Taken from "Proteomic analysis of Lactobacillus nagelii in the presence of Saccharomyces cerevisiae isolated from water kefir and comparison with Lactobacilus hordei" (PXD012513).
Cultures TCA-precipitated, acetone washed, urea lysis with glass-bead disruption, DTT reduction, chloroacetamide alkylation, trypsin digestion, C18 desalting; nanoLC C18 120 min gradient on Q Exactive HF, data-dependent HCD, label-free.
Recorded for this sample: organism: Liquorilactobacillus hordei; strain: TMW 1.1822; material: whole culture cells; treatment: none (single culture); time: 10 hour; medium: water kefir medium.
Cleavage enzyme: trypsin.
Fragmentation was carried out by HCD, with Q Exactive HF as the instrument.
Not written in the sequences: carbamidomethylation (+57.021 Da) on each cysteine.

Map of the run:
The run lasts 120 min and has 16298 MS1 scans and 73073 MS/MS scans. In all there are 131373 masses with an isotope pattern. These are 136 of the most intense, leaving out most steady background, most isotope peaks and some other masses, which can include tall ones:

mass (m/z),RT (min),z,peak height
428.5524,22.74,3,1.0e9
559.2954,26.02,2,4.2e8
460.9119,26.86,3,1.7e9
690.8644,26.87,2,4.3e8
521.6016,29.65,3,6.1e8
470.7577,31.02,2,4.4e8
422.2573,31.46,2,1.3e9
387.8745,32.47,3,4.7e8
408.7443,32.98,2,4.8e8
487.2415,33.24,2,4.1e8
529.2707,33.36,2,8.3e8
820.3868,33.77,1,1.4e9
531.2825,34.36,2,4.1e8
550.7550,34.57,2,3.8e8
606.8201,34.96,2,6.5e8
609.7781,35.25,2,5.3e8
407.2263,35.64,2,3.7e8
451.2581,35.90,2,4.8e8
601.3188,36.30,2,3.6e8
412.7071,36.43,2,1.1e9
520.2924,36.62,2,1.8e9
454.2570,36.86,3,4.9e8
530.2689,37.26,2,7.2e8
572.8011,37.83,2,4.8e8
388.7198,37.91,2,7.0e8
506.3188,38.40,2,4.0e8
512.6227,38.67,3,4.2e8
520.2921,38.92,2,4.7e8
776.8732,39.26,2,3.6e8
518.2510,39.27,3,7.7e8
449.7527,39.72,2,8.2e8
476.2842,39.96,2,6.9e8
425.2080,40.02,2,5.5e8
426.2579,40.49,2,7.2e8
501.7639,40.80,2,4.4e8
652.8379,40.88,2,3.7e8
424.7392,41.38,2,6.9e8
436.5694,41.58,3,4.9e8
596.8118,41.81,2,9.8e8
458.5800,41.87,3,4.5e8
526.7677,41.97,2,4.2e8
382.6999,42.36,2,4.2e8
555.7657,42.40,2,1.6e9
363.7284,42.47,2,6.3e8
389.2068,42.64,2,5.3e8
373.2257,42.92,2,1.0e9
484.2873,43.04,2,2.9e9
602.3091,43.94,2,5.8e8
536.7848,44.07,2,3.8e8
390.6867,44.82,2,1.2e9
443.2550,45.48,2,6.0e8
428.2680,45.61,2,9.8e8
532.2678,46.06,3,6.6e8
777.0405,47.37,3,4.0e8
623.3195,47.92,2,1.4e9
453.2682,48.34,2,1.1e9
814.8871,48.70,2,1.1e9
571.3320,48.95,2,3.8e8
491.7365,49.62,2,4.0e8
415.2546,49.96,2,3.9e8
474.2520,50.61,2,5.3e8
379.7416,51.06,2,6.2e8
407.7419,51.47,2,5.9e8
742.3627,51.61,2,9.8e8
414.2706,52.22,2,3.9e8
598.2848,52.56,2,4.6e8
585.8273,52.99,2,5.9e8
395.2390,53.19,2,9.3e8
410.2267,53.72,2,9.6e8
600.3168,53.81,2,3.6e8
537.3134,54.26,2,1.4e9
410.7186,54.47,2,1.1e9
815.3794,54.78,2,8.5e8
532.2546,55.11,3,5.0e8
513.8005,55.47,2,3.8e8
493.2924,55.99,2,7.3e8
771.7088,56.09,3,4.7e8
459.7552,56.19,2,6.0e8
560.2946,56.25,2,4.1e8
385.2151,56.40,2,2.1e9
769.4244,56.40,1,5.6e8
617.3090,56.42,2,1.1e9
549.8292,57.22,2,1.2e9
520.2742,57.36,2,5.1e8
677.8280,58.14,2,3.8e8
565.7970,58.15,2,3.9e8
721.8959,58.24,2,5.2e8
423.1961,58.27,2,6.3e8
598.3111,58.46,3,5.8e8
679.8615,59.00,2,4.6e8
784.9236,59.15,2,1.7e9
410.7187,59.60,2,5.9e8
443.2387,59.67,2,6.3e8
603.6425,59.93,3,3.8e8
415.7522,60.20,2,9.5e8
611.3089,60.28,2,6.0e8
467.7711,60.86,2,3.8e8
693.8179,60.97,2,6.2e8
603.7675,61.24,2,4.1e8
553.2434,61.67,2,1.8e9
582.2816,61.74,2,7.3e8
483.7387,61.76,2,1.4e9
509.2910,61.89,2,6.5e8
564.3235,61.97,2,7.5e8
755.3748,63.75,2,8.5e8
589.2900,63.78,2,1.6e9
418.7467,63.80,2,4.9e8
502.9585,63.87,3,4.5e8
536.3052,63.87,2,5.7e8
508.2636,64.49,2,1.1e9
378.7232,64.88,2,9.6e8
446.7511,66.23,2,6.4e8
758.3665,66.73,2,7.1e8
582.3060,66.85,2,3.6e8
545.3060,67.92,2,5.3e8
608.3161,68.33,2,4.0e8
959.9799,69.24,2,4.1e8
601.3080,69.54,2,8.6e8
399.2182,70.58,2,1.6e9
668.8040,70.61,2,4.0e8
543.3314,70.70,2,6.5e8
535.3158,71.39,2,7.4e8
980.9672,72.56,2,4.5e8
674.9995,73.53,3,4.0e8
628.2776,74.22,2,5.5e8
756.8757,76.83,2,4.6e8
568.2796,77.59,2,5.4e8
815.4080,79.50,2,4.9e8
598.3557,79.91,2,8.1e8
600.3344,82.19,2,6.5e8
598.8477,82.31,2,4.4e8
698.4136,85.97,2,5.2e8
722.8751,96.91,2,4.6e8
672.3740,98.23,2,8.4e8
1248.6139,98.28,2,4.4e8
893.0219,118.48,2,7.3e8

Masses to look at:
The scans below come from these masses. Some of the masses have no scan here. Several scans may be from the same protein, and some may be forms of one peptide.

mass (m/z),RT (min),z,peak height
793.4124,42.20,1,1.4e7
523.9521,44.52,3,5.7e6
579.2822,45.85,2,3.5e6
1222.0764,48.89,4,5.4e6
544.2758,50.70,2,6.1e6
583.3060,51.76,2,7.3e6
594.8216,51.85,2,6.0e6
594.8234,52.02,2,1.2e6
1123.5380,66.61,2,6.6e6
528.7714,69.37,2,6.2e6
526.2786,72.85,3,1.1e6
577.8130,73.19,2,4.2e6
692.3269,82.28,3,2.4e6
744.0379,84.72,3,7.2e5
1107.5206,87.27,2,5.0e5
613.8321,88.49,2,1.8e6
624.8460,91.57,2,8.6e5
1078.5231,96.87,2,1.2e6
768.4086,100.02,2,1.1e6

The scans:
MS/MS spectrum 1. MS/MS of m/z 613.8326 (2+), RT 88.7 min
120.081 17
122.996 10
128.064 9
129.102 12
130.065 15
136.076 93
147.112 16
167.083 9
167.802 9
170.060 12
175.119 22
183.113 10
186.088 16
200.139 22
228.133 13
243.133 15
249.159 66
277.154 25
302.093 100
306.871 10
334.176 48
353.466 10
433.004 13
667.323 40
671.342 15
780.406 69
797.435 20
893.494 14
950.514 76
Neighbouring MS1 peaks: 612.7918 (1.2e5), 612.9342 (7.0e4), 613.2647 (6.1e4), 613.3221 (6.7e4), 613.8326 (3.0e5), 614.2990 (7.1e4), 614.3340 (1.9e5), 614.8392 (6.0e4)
Peak labels:
- y1 +R, 175.119
- y5, 667.323
- y6 +I, 780.406
- y7 +I, 893.494
- y8 +G, 950.514
- b2 +LY, 277.154
- b3 +G, 334.176
- a2, 249.159
- immonium Y, 136.076
Best hit: LYGIIYMTPR (prob. 99%)

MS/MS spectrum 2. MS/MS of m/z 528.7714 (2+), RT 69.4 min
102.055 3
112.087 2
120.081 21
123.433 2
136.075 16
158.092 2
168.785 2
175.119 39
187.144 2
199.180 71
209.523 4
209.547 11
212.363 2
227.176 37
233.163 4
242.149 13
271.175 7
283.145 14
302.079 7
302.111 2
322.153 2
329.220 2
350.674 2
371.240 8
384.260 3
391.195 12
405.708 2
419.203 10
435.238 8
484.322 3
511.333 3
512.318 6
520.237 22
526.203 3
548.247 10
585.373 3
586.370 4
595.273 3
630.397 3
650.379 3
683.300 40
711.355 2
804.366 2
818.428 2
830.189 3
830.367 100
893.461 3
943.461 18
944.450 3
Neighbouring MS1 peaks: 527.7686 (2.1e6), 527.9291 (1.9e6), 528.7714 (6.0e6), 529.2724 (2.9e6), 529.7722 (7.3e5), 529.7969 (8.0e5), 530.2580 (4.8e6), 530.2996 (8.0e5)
Peak labels:
- y1 +R, 175.119
- y3 +TD, 391.195
- y4 +E, 520.237
- y5 +Y, 683.300
- y6 +F, 830.367
- y7 +L, 943.461
- b2 +IL, 227.176
- y1-NH3, 158.092
- a2, 199.180
- immonium E, 102.055
- immonium R-NH3, 112.087
- immonium F, 120.081
- immonium Y, 136.075
Best hit: ILFYETDR (prob. 99%)

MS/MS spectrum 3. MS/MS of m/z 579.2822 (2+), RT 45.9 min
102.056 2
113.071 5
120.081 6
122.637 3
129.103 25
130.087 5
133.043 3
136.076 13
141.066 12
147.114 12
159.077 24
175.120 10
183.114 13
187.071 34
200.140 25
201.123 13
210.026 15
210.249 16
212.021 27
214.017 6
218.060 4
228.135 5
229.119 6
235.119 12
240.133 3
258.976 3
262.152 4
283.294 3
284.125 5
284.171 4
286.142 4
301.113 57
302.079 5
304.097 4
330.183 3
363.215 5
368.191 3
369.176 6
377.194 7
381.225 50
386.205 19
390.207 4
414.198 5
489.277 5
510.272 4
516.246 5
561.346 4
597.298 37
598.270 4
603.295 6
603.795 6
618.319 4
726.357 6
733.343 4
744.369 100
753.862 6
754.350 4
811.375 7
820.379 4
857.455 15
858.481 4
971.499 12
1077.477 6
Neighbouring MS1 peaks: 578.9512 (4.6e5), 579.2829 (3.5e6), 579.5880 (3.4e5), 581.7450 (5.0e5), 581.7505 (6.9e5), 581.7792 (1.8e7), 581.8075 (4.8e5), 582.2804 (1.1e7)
Peak labels:
- y1 +K, 147.114
- y2 +H, 284.171
- y3 +P, 381.225
- y4 +E, 510.272
- y5 +S, 597.298
- y6 +F, 744.369
- y7 +I, 857.455
- y8 +N, 971.499
- b2 +GE, 187.071
- b3 +N, 301.113
- b4 +I, 414.198
- y1-H2O, 129.103
- y1-NH3, 130.087
- y3-H2O, 363.215
- y6-H2O, 726.357
- a2, 159.077
- a4, 386.205
- NI-CO internal, 200.140
- NI internal, 228.135
- PH internal, 235.119
- immonium E, 102.056
- immonium F, 120.081
Best hit: GENIFSEPHK (prob. 99%)

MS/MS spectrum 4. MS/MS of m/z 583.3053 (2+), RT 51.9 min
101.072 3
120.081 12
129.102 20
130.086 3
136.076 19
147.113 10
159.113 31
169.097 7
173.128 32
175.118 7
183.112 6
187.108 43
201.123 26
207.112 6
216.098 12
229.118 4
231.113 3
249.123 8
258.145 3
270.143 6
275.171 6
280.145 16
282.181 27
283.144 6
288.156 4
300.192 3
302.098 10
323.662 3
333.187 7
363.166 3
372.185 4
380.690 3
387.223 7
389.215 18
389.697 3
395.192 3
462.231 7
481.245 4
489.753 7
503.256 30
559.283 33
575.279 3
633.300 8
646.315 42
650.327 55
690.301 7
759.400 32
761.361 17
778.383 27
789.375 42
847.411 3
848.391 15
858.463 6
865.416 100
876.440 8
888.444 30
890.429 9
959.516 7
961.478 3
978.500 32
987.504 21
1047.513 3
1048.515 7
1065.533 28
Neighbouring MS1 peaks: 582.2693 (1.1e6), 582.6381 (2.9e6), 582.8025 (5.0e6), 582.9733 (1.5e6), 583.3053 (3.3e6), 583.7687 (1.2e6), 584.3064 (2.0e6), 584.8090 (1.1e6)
Peak labels:
- y1 +K, 147.113
- y2 +Q, 275.171
- y3 +N, 389.215
- y4 +N, 503.256
- y5 +F, 650.327
- y6 +Q, 778.383
- y6++, 389.697
- y7 +S, 865.416
- y8 +L, 978.500
- y8++, 489.753
- y9 +S, 1065.533
- b2 +VS, 187.108
- b3 +L, 300.192
- b4 +S, 387.223
- b8, 890.429
- y1-H2O, 129.102
- y1-NH3, 130.086
- y2-NH3, 258.145
- y3-NH3, 372.185
- y5-NH3, 633.300
- y6-NH3, 761.361
- y7-H2O, 847.411
- y7-NH3, 848.391
- y8-NH3, 961.478
- y8-NH3++, 481.245
- y9-H2O, 1047.513
- y9-NH3, 1048.515
- b2-H2O, 169.097
- b3-H2O, 282.181
- a2, 159.113
- SL-CO internal, 173.128
- SL-H2O internal, 183.112
- SL internal, 201.123
- SQ internal, 216.098
- SLS-H2O internal, 270.143
- SLS internal, 288.156
- SQF internal, 363.166
- immonium Q, 101.072
- immonium F, 120.081
Best hit: VSLSQFNNQK as its M+1 isotope (prob. 99%)

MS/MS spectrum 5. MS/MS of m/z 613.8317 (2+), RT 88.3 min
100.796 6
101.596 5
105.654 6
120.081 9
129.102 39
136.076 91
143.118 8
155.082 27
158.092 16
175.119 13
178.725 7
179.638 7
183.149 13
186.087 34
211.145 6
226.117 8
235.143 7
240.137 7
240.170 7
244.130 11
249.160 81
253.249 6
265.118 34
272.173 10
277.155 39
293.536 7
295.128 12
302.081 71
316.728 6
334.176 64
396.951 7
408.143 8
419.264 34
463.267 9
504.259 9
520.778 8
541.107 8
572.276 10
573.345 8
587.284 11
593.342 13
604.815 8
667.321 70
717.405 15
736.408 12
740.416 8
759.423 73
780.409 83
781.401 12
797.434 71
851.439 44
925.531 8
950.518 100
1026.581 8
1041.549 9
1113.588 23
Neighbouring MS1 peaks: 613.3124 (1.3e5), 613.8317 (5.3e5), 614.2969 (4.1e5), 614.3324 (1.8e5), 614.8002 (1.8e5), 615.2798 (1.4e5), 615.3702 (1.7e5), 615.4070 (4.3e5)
Same precursor as scan 1 and at about the same time. The peaks in common include that scan's b2, b3, y1, y5, y6 and y8.
Peak labels:
- y1 +R, 175.119
- y2 +P, 272.173
- y4 +MT, 504.259
- y5 +Y, 667.321
- y6 +I, 780.409
- y8 +GI, 950.518
- y9 +Y, 1113.588
- b2 +LY, 277.155
- b3 +G, 334.176
- y1-NH3, 158.092
- a2, 249.160
- immonium Y, 136.076
Best hit: LYGIIYMTPR (prob. 99%)

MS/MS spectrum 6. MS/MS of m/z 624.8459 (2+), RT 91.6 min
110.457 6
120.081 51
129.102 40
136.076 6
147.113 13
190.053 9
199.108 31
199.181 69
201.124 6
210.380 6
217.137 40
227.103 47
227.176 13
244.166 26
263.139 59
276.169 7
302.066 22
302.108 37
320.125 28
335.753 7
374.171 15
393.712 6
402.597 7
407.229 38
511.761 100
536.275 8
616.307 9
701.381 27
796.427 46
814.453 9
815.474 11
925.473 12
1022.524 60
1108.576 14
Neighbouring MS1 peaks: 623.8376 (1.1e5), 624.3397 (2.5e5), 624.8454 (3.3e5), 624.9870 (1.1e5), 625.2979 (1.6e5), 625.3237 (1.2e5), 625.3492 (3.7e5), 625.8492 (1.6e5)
Peak labels:
- y1 +K, 147.113
- y3 +PY, 407.229
- y4 +E, 536.275
- y6 +FI, 796.427
- y7 +E, 925.473
- y8 +P, 1022.524
- y8++, 511.761
- b2 +LL, 227.176
- y1-H2O, 129.102
- a2, 199.181
- PE-CO internal, 199.108
- PE internal, 227.103
- PEF internal, 374.171
- immonium F, 120.081
- immonium Y, 136.076
Best hit: LLPEFIEPYK (prob. 99%)

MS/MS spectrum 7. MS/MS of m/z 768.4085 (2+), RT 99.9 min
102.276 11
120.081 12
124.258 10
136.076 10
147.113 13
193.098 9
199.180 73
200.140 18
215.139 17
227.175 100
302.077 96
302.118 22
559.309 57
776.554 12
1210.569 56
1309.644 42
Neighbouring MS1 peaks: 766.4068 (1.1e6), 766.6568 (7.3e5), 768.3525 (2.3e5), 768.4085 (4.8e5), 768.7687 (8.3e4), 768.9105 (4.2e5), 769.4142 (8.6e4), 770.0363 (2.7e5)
Peak labels:
- y1 +K, 147.113
- y5, 559.309
- y10, 1210.569
- y11 +V, 1309.644
- b2 +IL, 227.175
- a2, 199.180
- immonium F, 120.081
Best hit: ILVDFNFQPSDIK (prob. 90%)

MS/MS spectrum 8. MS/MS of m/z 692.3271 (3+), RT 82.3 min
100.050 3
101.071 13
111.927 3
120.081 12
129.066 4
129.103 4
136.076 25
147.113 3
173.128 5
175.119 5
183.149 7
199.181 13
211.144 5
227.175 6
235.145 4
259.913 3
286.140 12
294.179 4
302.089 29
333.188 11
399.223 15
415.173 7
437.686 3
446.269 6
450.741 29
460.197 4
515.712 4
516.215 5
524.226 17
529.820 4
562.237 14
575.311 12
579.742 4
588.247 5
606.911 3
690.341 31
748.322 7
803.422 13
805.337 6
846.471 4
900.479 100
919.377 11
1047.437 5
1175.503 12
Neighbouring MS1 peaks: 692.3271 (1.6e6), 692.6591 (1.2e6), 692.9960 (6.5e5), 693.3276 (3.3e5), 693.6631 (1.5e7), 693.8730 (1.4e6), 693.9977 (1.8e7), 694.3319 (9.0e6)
Peak labels:
- y1 +R, 175.119
- y3 +SA, 333.188
- y4 +I, 446.269
- y5 +E, 575.311
- y6 +D, 690.341
- y7 +L, 803.422
- y8 +P, 900.479
- y8++, 450.741
- b3 +NYH, 415.173
- b4 +F, 562.237
- b5 +W, 748.322
- b6 +G, 805.337
- b7 +N, 919.377
- b7++, 460.197
- b8 +Q, 1047.437
- b8++, 524.226
- b9 +Q, 1175.503
- b9++, 588.247
- b8-NH3++, 515.712
- b9-NH3++, 579.742
- PL-CO internal, 183.149
- PL internal, 211.144
- immonium Q, 101.071
- immonium F, 120.081
- immonium Y, 136.076
- b8-NH3++ isotope, 516.215
Best hit: NYHFWGNQQPLDEISAR (prob. 99%)

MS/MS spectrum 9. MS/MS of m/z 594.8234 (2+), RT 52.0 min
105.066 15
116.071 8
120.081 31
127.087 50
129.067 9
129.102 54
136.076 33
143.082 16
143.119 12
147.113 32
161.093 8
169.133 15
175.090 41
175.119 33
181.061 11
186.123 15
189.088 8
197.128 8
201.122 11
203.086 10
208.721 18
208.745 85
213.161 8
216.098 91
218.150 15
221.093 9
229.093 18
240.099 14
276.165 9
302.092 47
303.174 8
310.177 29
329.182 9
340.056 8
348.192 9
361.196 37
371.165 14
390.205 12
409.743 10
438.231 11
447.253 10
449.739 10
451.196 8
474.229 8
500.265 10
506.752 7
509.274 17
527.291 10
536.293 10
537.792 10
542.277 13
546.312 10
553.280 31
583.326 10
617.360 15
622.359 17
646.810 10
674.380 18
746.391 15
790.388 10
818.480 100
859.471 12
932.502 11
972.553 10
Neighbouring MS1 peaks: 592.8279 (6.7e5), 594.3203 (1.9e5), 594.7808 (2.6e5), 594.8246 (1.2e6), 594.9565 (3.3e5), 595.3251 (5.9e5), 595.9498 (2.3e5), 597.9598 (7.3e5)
Peak labels:
- y1 +K, 147.113
- y2 +Y, 310.177
- y4 +GA, 438.231
- y5 +A, 509.274
- y6 +L, 622.359
- y8 +PV, 818.480
- y8++, 409.743
- b2 +AA, 143.082
- b4 +NN, 371.165
- y1-H2O, 129.102
- y6-NH3++, 303.174
- b3-NH3, 240.099
- b5-NH3, 451.196
- immonium Y, 136.076
Best hit: AANNPVLAGAYK (prob. 99%)

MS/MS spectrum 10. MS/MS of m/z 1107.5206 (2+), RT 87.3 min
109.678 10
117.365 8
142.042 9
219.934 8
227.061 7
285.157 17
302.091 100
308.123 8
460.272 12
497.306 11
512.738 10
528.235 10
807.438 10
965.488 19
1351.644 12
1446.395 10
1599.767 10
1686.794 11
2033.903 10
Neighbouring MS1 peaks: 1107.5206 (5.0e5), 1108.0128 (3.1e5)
Peak labels:
- y4, 460.272
- y7 +AFE, 807.438
- y9 +GT, 965.488
- y12 +QEE, 1351.644
- y14 +FT, 1599.767
- y15 +S, 1686.794
- b5, 528.235
Best hit: LGDNQSFTQEEGTAFEAIEK (prob. 90%)

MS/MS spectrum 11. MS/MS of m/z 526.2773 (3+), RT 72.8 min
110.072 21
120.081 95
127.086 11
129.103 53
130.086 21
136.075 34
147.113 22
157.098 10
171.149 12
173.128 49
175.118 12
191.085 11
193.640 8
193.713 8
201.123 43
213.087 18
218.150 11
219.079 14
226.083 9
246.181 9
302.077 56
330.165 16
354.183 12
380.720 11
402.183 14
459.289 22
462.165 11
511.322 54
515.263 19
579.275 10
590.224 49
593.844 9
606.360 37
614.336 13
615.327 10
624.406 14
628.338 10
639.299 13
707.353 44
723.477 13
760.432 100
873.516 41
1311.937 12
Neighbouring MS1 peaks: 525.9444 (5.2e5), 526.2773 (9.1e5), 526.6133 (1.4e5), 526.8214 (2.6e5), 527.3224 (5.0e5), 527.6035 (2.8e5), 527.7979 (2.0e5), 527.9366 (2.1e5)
Peak labels:
- y1 +K, 147.113
- y2 +V, 246.181
- y6, 760.432
- y6++, 380.720
- y7 +I, 873.516
- b2 +M(ox)A, 219.079
- b4 +EN, 462.165
- b5 +Q, 590.224
- y1-H2O, 129.103
- y1-NH3, 130.086
- a2, 191.085
- ITYH internal, 515.263
- immonium H, 110.072
- immonium Y, 136.075
Best hit: M(ox)AENQLITYHLVK as its M+1 isotope (prob. 99%)

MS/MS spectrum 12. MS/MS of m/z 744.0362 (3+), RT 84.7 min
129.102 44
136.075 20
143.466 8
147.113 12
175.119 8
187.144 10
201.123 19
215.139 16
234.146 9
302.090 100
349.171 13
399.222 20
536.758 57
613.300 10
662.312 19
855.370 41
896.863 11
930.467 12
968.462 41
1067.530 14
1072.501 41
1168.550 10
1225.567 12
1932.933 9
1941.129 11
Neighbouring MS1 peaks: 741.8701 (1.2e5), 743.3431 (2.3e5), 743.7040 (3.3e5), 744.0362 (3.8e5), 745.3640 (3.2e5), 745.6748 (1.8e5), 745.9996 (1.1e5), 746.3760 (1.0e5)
Peak labels:
- y1 +K, 147.113
- y2 +S, 234.146
- y3 +D, 349.171
- y7, 855.370
- y8 +L, 968.462
- y9 +V, 1067.530
- y10 +T, 1168.550
- b2 +TL, 215.139
- y1-H2O, 129.102
- a2, 187.144
- immonium Y, 136.075
Best hit: TLKPTTNSSMTVLDDYIDSK as its M+1 isotope (prob. 85%); something unlisted (prob. 15%)

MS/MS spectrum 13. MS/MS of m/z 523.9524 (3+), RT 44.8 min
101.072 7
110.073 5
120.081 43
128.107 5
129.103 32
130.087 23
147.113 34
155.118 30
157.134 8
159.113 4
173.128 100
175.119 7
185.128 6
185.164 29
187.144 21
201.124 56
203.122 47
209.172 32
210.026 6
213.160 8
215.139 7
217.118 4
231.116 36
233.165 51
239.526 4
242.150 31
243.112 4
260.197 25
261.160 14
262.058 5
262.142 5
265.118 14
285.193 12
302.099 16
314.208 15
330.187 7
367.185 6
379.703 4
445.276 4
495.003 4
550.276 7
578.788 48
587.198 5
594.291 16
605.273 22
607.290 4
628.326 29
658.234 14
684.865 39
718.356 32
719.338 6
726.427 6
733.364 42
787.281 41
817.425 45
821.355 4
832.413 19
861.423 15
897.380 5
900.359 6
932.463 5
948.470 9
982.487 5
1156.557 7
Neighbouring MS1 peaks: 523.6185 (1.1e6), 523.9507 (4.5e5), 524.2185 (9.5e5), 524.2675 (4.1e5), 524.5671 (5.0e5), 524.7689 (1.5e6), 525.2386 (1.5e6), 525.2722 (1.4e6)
Peak labels:
- y1 +K, 147.113
- y2 +I, 260.197
- y4 +NA, 445.276
- y10++, 550.276
- y11 +G, 1156.557
- y11++, 578.788
- y12++ +V, 628.326
- y13++ +I, 684.865
- b2 +TV, 201.124
- b3 +I, 314.208
- y1-H2O, 129.103
- y1-NH3, 130.087
- a2, 173.128
Best hit: TVIVGPGNDRDNAIK as its M+1 isotope (prob. 99%)

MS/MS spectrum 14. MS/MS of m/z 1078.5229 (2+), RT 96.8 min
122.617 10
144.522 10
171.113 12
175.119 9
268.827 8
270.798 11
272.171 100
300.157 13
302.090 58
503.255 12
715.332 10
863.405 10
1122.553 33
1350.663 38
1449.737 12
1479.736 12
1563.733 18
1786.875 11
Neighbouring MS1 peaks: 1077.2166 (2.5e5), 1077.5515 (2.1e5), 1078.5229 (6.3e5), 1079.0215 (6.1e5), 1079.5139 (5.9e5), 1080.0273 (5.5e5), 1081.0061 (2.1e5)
Peak labels:
- y1 +R, 175.119
- y4 +DVN, 503.255
- y10, 1122.553
- y12 +DL, 1350.663
- y13 +V, 1449.737
Best hit: FASTWNVDLGSAQLYDVNR (prob. 90%)

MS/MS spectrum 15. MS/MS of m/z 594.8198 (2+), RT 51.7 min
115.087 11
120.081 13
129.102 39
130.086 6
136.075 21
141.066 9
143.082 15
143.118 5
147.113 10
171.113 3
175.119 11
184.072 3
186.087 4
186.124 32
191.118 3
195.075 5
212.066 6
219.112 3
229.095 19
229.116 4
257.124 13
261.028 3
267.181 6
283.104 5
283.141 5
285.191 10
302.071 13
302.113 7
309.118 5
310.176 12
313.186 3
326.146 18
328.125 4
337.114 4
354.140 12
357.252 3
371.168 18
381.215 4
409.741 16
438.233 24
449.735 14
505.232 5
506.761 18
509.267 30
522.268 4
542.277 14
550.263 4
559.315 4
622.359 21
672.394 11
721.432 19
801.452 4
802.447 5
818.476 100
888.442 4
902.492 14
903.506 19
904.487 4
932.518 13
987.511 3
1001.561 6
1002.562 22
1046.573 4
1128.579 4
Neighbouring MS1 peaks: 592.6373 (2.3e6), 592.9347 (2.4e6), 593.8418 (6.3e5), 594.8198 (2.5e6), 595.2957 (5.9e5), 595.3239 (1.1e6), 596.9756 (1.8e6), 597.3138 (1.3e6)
Same precursor as scan 9 and at about the same time. The peaks in common include scan 9's b4, y1, y2, y4, y5, y6, y8 and y8++.
Peak labels:
- y1 +K, 147.113
- y2 +Y, 310.176
- y3 +A, 381.215
- y4 +G, 438.233
- y5 +A, 509.267
- y6 +L, 622.359
- y7 +V, 721.432
- y8 +P, 818.476
- y8++, 409.741
- y9 +N, 932.518
- y10 +N, 1046.573
- b2 +AA, 143.082
- b3 +N, 257.124
- b4 +N, 371.168
- y1-H2O, 129.102
- y1-NH3, 130.086
- y8-NH3, 801.452
- b4-NH3, 354.140
- b6-NH3, 550.263
- a2, 115.087
- AN internal, 186.087
- NN internal, 229.095
- LAGA internal, 313.186
- NNP internal, 326.146
- immonium Y, 136.075
Best hit: AANNPVLAGAYK (prob. 99%)

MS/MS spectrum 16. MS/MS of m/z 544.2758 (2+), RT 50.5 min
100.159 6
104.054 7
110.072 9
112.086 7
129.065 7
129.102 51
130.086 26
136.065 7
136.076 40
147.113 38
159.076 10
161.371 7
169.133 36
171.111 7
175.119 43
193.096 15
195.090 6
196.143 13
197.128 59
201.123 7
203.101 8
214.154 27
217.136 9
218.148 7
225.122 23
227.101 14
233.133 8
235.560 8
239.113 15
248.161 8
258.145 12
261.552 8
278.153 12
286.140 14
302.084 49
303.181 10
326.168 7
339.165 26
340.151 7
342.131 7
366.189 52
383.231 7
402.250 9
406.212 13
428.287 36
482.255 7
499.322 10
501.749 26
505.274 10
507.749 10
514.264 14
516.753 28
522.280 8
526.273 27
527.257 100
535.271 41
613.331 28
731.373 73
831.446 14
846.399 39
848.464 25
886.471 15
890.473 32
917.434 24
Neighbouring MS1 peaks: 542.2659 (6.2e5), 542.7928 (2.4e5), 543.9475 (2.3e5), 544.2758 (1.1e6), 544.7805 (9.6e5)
Peak labels:
- y1 +K, 147.113
- y2 +M, 278.153
- y3 +Q, 406.212
- y4 +V, 505.274
- y6 +PE, 731.373
- y6++, 366.189
- y7 +D, 846.399
- y1-H2O, 129.102
- y1-NH3, 130.086
- b2-NH3, 225.122
- b3-H2O, 339.165
- b3-NH3, 340.151
- a2, 214.154
- precursor-H2O++, 535.271
- LDP internal, 326.168
- DPE internal, 342.131
- immonium M, 104.054
Best hit: QLDPEVQMK (prob. 99%)

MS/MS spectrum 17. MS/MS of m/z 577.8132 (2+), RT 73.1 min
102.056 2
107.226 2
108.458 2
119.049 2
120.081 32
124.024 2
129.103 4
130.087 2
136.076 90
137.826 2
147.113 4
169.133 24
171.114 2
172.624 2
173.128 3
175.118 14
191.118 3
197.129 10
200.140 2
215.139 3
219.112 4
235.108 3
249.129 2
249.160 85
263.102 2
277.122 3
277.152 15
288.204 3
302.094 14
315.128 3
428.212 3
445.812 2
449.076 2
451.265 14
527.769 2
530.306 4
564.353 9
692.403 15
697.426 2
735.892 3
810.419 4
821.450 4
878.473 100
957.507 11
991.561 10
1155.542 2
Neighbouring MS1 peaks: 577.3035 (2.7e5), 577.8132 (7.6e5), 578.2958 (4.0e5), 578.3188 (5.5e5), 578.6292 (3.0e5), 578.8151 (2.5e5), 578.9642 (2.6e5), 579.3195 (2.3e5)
Peak labels:
- y1 +R, 175.118
- y2 +I, 288.204
- y3 +Y, 451.265
- y4 +I, 564.353
- y5 +Q, 692.403
- y6 +E, 821.450
- y7 +G, 878.473
- y8 +L, 991.561
- b2 +YL, 277.152
- a2, 249.160
- LG internal, 171.114
- GEQ internal, 315.128
- LGEQ internal, 428.212
- immonium E, 102.056
- immonium Y, 136.076
Best hit: YLGEQIYIR (prob. 99%)

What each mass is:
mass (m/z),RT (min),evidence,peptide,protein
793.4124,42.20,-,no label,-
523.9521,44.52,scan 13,TVIVGPGNDRDNAIK as its M+1 isotope,PTS mannose/fructose/sorbose transporter subunit IIB (A0A3Q8CZ59)
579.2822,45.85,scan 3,GENIFSEPHK,Acyl-ACP thioesterase (A0A3Q8CBJ0)
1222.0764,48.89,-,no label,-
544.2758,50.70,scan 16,QLDPEVQMK,Exopolyphosphatase (A0A3S6QTD3)
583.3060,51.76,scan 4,VSLSQFNNQK as its M+1 isotope,Exopolyphosphatase (A0A3S6QTD3)
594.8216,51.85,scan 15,AANNPVLAGAYK,PTS mannose/fructose/sorbose transporter subunit IIB (A0A3Q8CZ59)
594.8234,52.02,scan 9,AANNPVLAGAYK,PTS mannose/fructose/sorbose transporter subunit IIB (A0A3Q8CZ59)
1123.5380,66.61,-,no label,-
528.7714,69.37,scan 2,ILFYETDR,Acyl-ACP thioesterase (A0A3Q8CBJ0)
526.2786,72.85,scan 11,M(ox)AENQLITYHLVK as its M+1 isotope,Acyl-ACP thioesterase (A0A3Q8CBJ0)
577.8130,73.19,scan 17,YLGEQIYIR,Exopolyphosphatase (A0A3S6QTD3)
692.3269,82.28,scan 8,NYHFWGNQQPLDEISAR,Exopolyphosphatase (A0A3S6QTD3)
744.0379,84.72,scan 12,TLKPTTNSSMTVLDDYIDSK as its M+1 isotope,Exopolyphosphatase (A0A3S6QTD3)
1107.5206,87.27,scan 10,LGDNQSFTQEEGTAFEAIEK,PTS mannose/fructose/sorbose transporter subunit IIB (A0A3Q8CZ59)
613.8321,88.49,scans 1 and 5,LYGIIYMTPR,Exopolyphosphatase (A0A3S6QTD3)
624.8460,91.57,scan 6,LLPEFIEPYK,Acyl-ACP thioesterase (A0A3Q8CBJ0)
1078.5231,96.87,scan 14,FASTWNVDLGSAQLYDVNR,Exopolyphosphatase (A0A3S6QTD3)
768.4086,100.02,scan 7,ILVDFNFQPSDIK,PTS mannose/fructose/sorbose transporter subunit IIB (A0A3Q8CZ59)

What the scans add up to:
- Scans 1, 4, 5, 8, 12, 14, 16 and 17: 7 peptides of Exopolyphosphatase (BSQ49_04585, A0A3S6QTD3, Liquorilactobacillus hordei). These scans cover residues 5-14, 69-94, 140-188 and 419-427 of its 502 residues.
- Scans 2, 3, 6 and 11: 4 peptides of Acyl-ACP thioesterase (BSQ49_02920, A0A3Q8CBJ0, Liquorilactobacillus hordei). These scans cover residues 2-19, 124-133 and 219-231 of its 247 residues.
- Scans 7, 9, 10, 13 and 15: 4 peptides of PTS mannose/fructose/sorbose transporter subunit IIB (BSQ49_10165, A0A3Q8CZ59, Liquorilactobacillus hordei). These scans cover residues 37-48 and 90-137 of its 164 residues.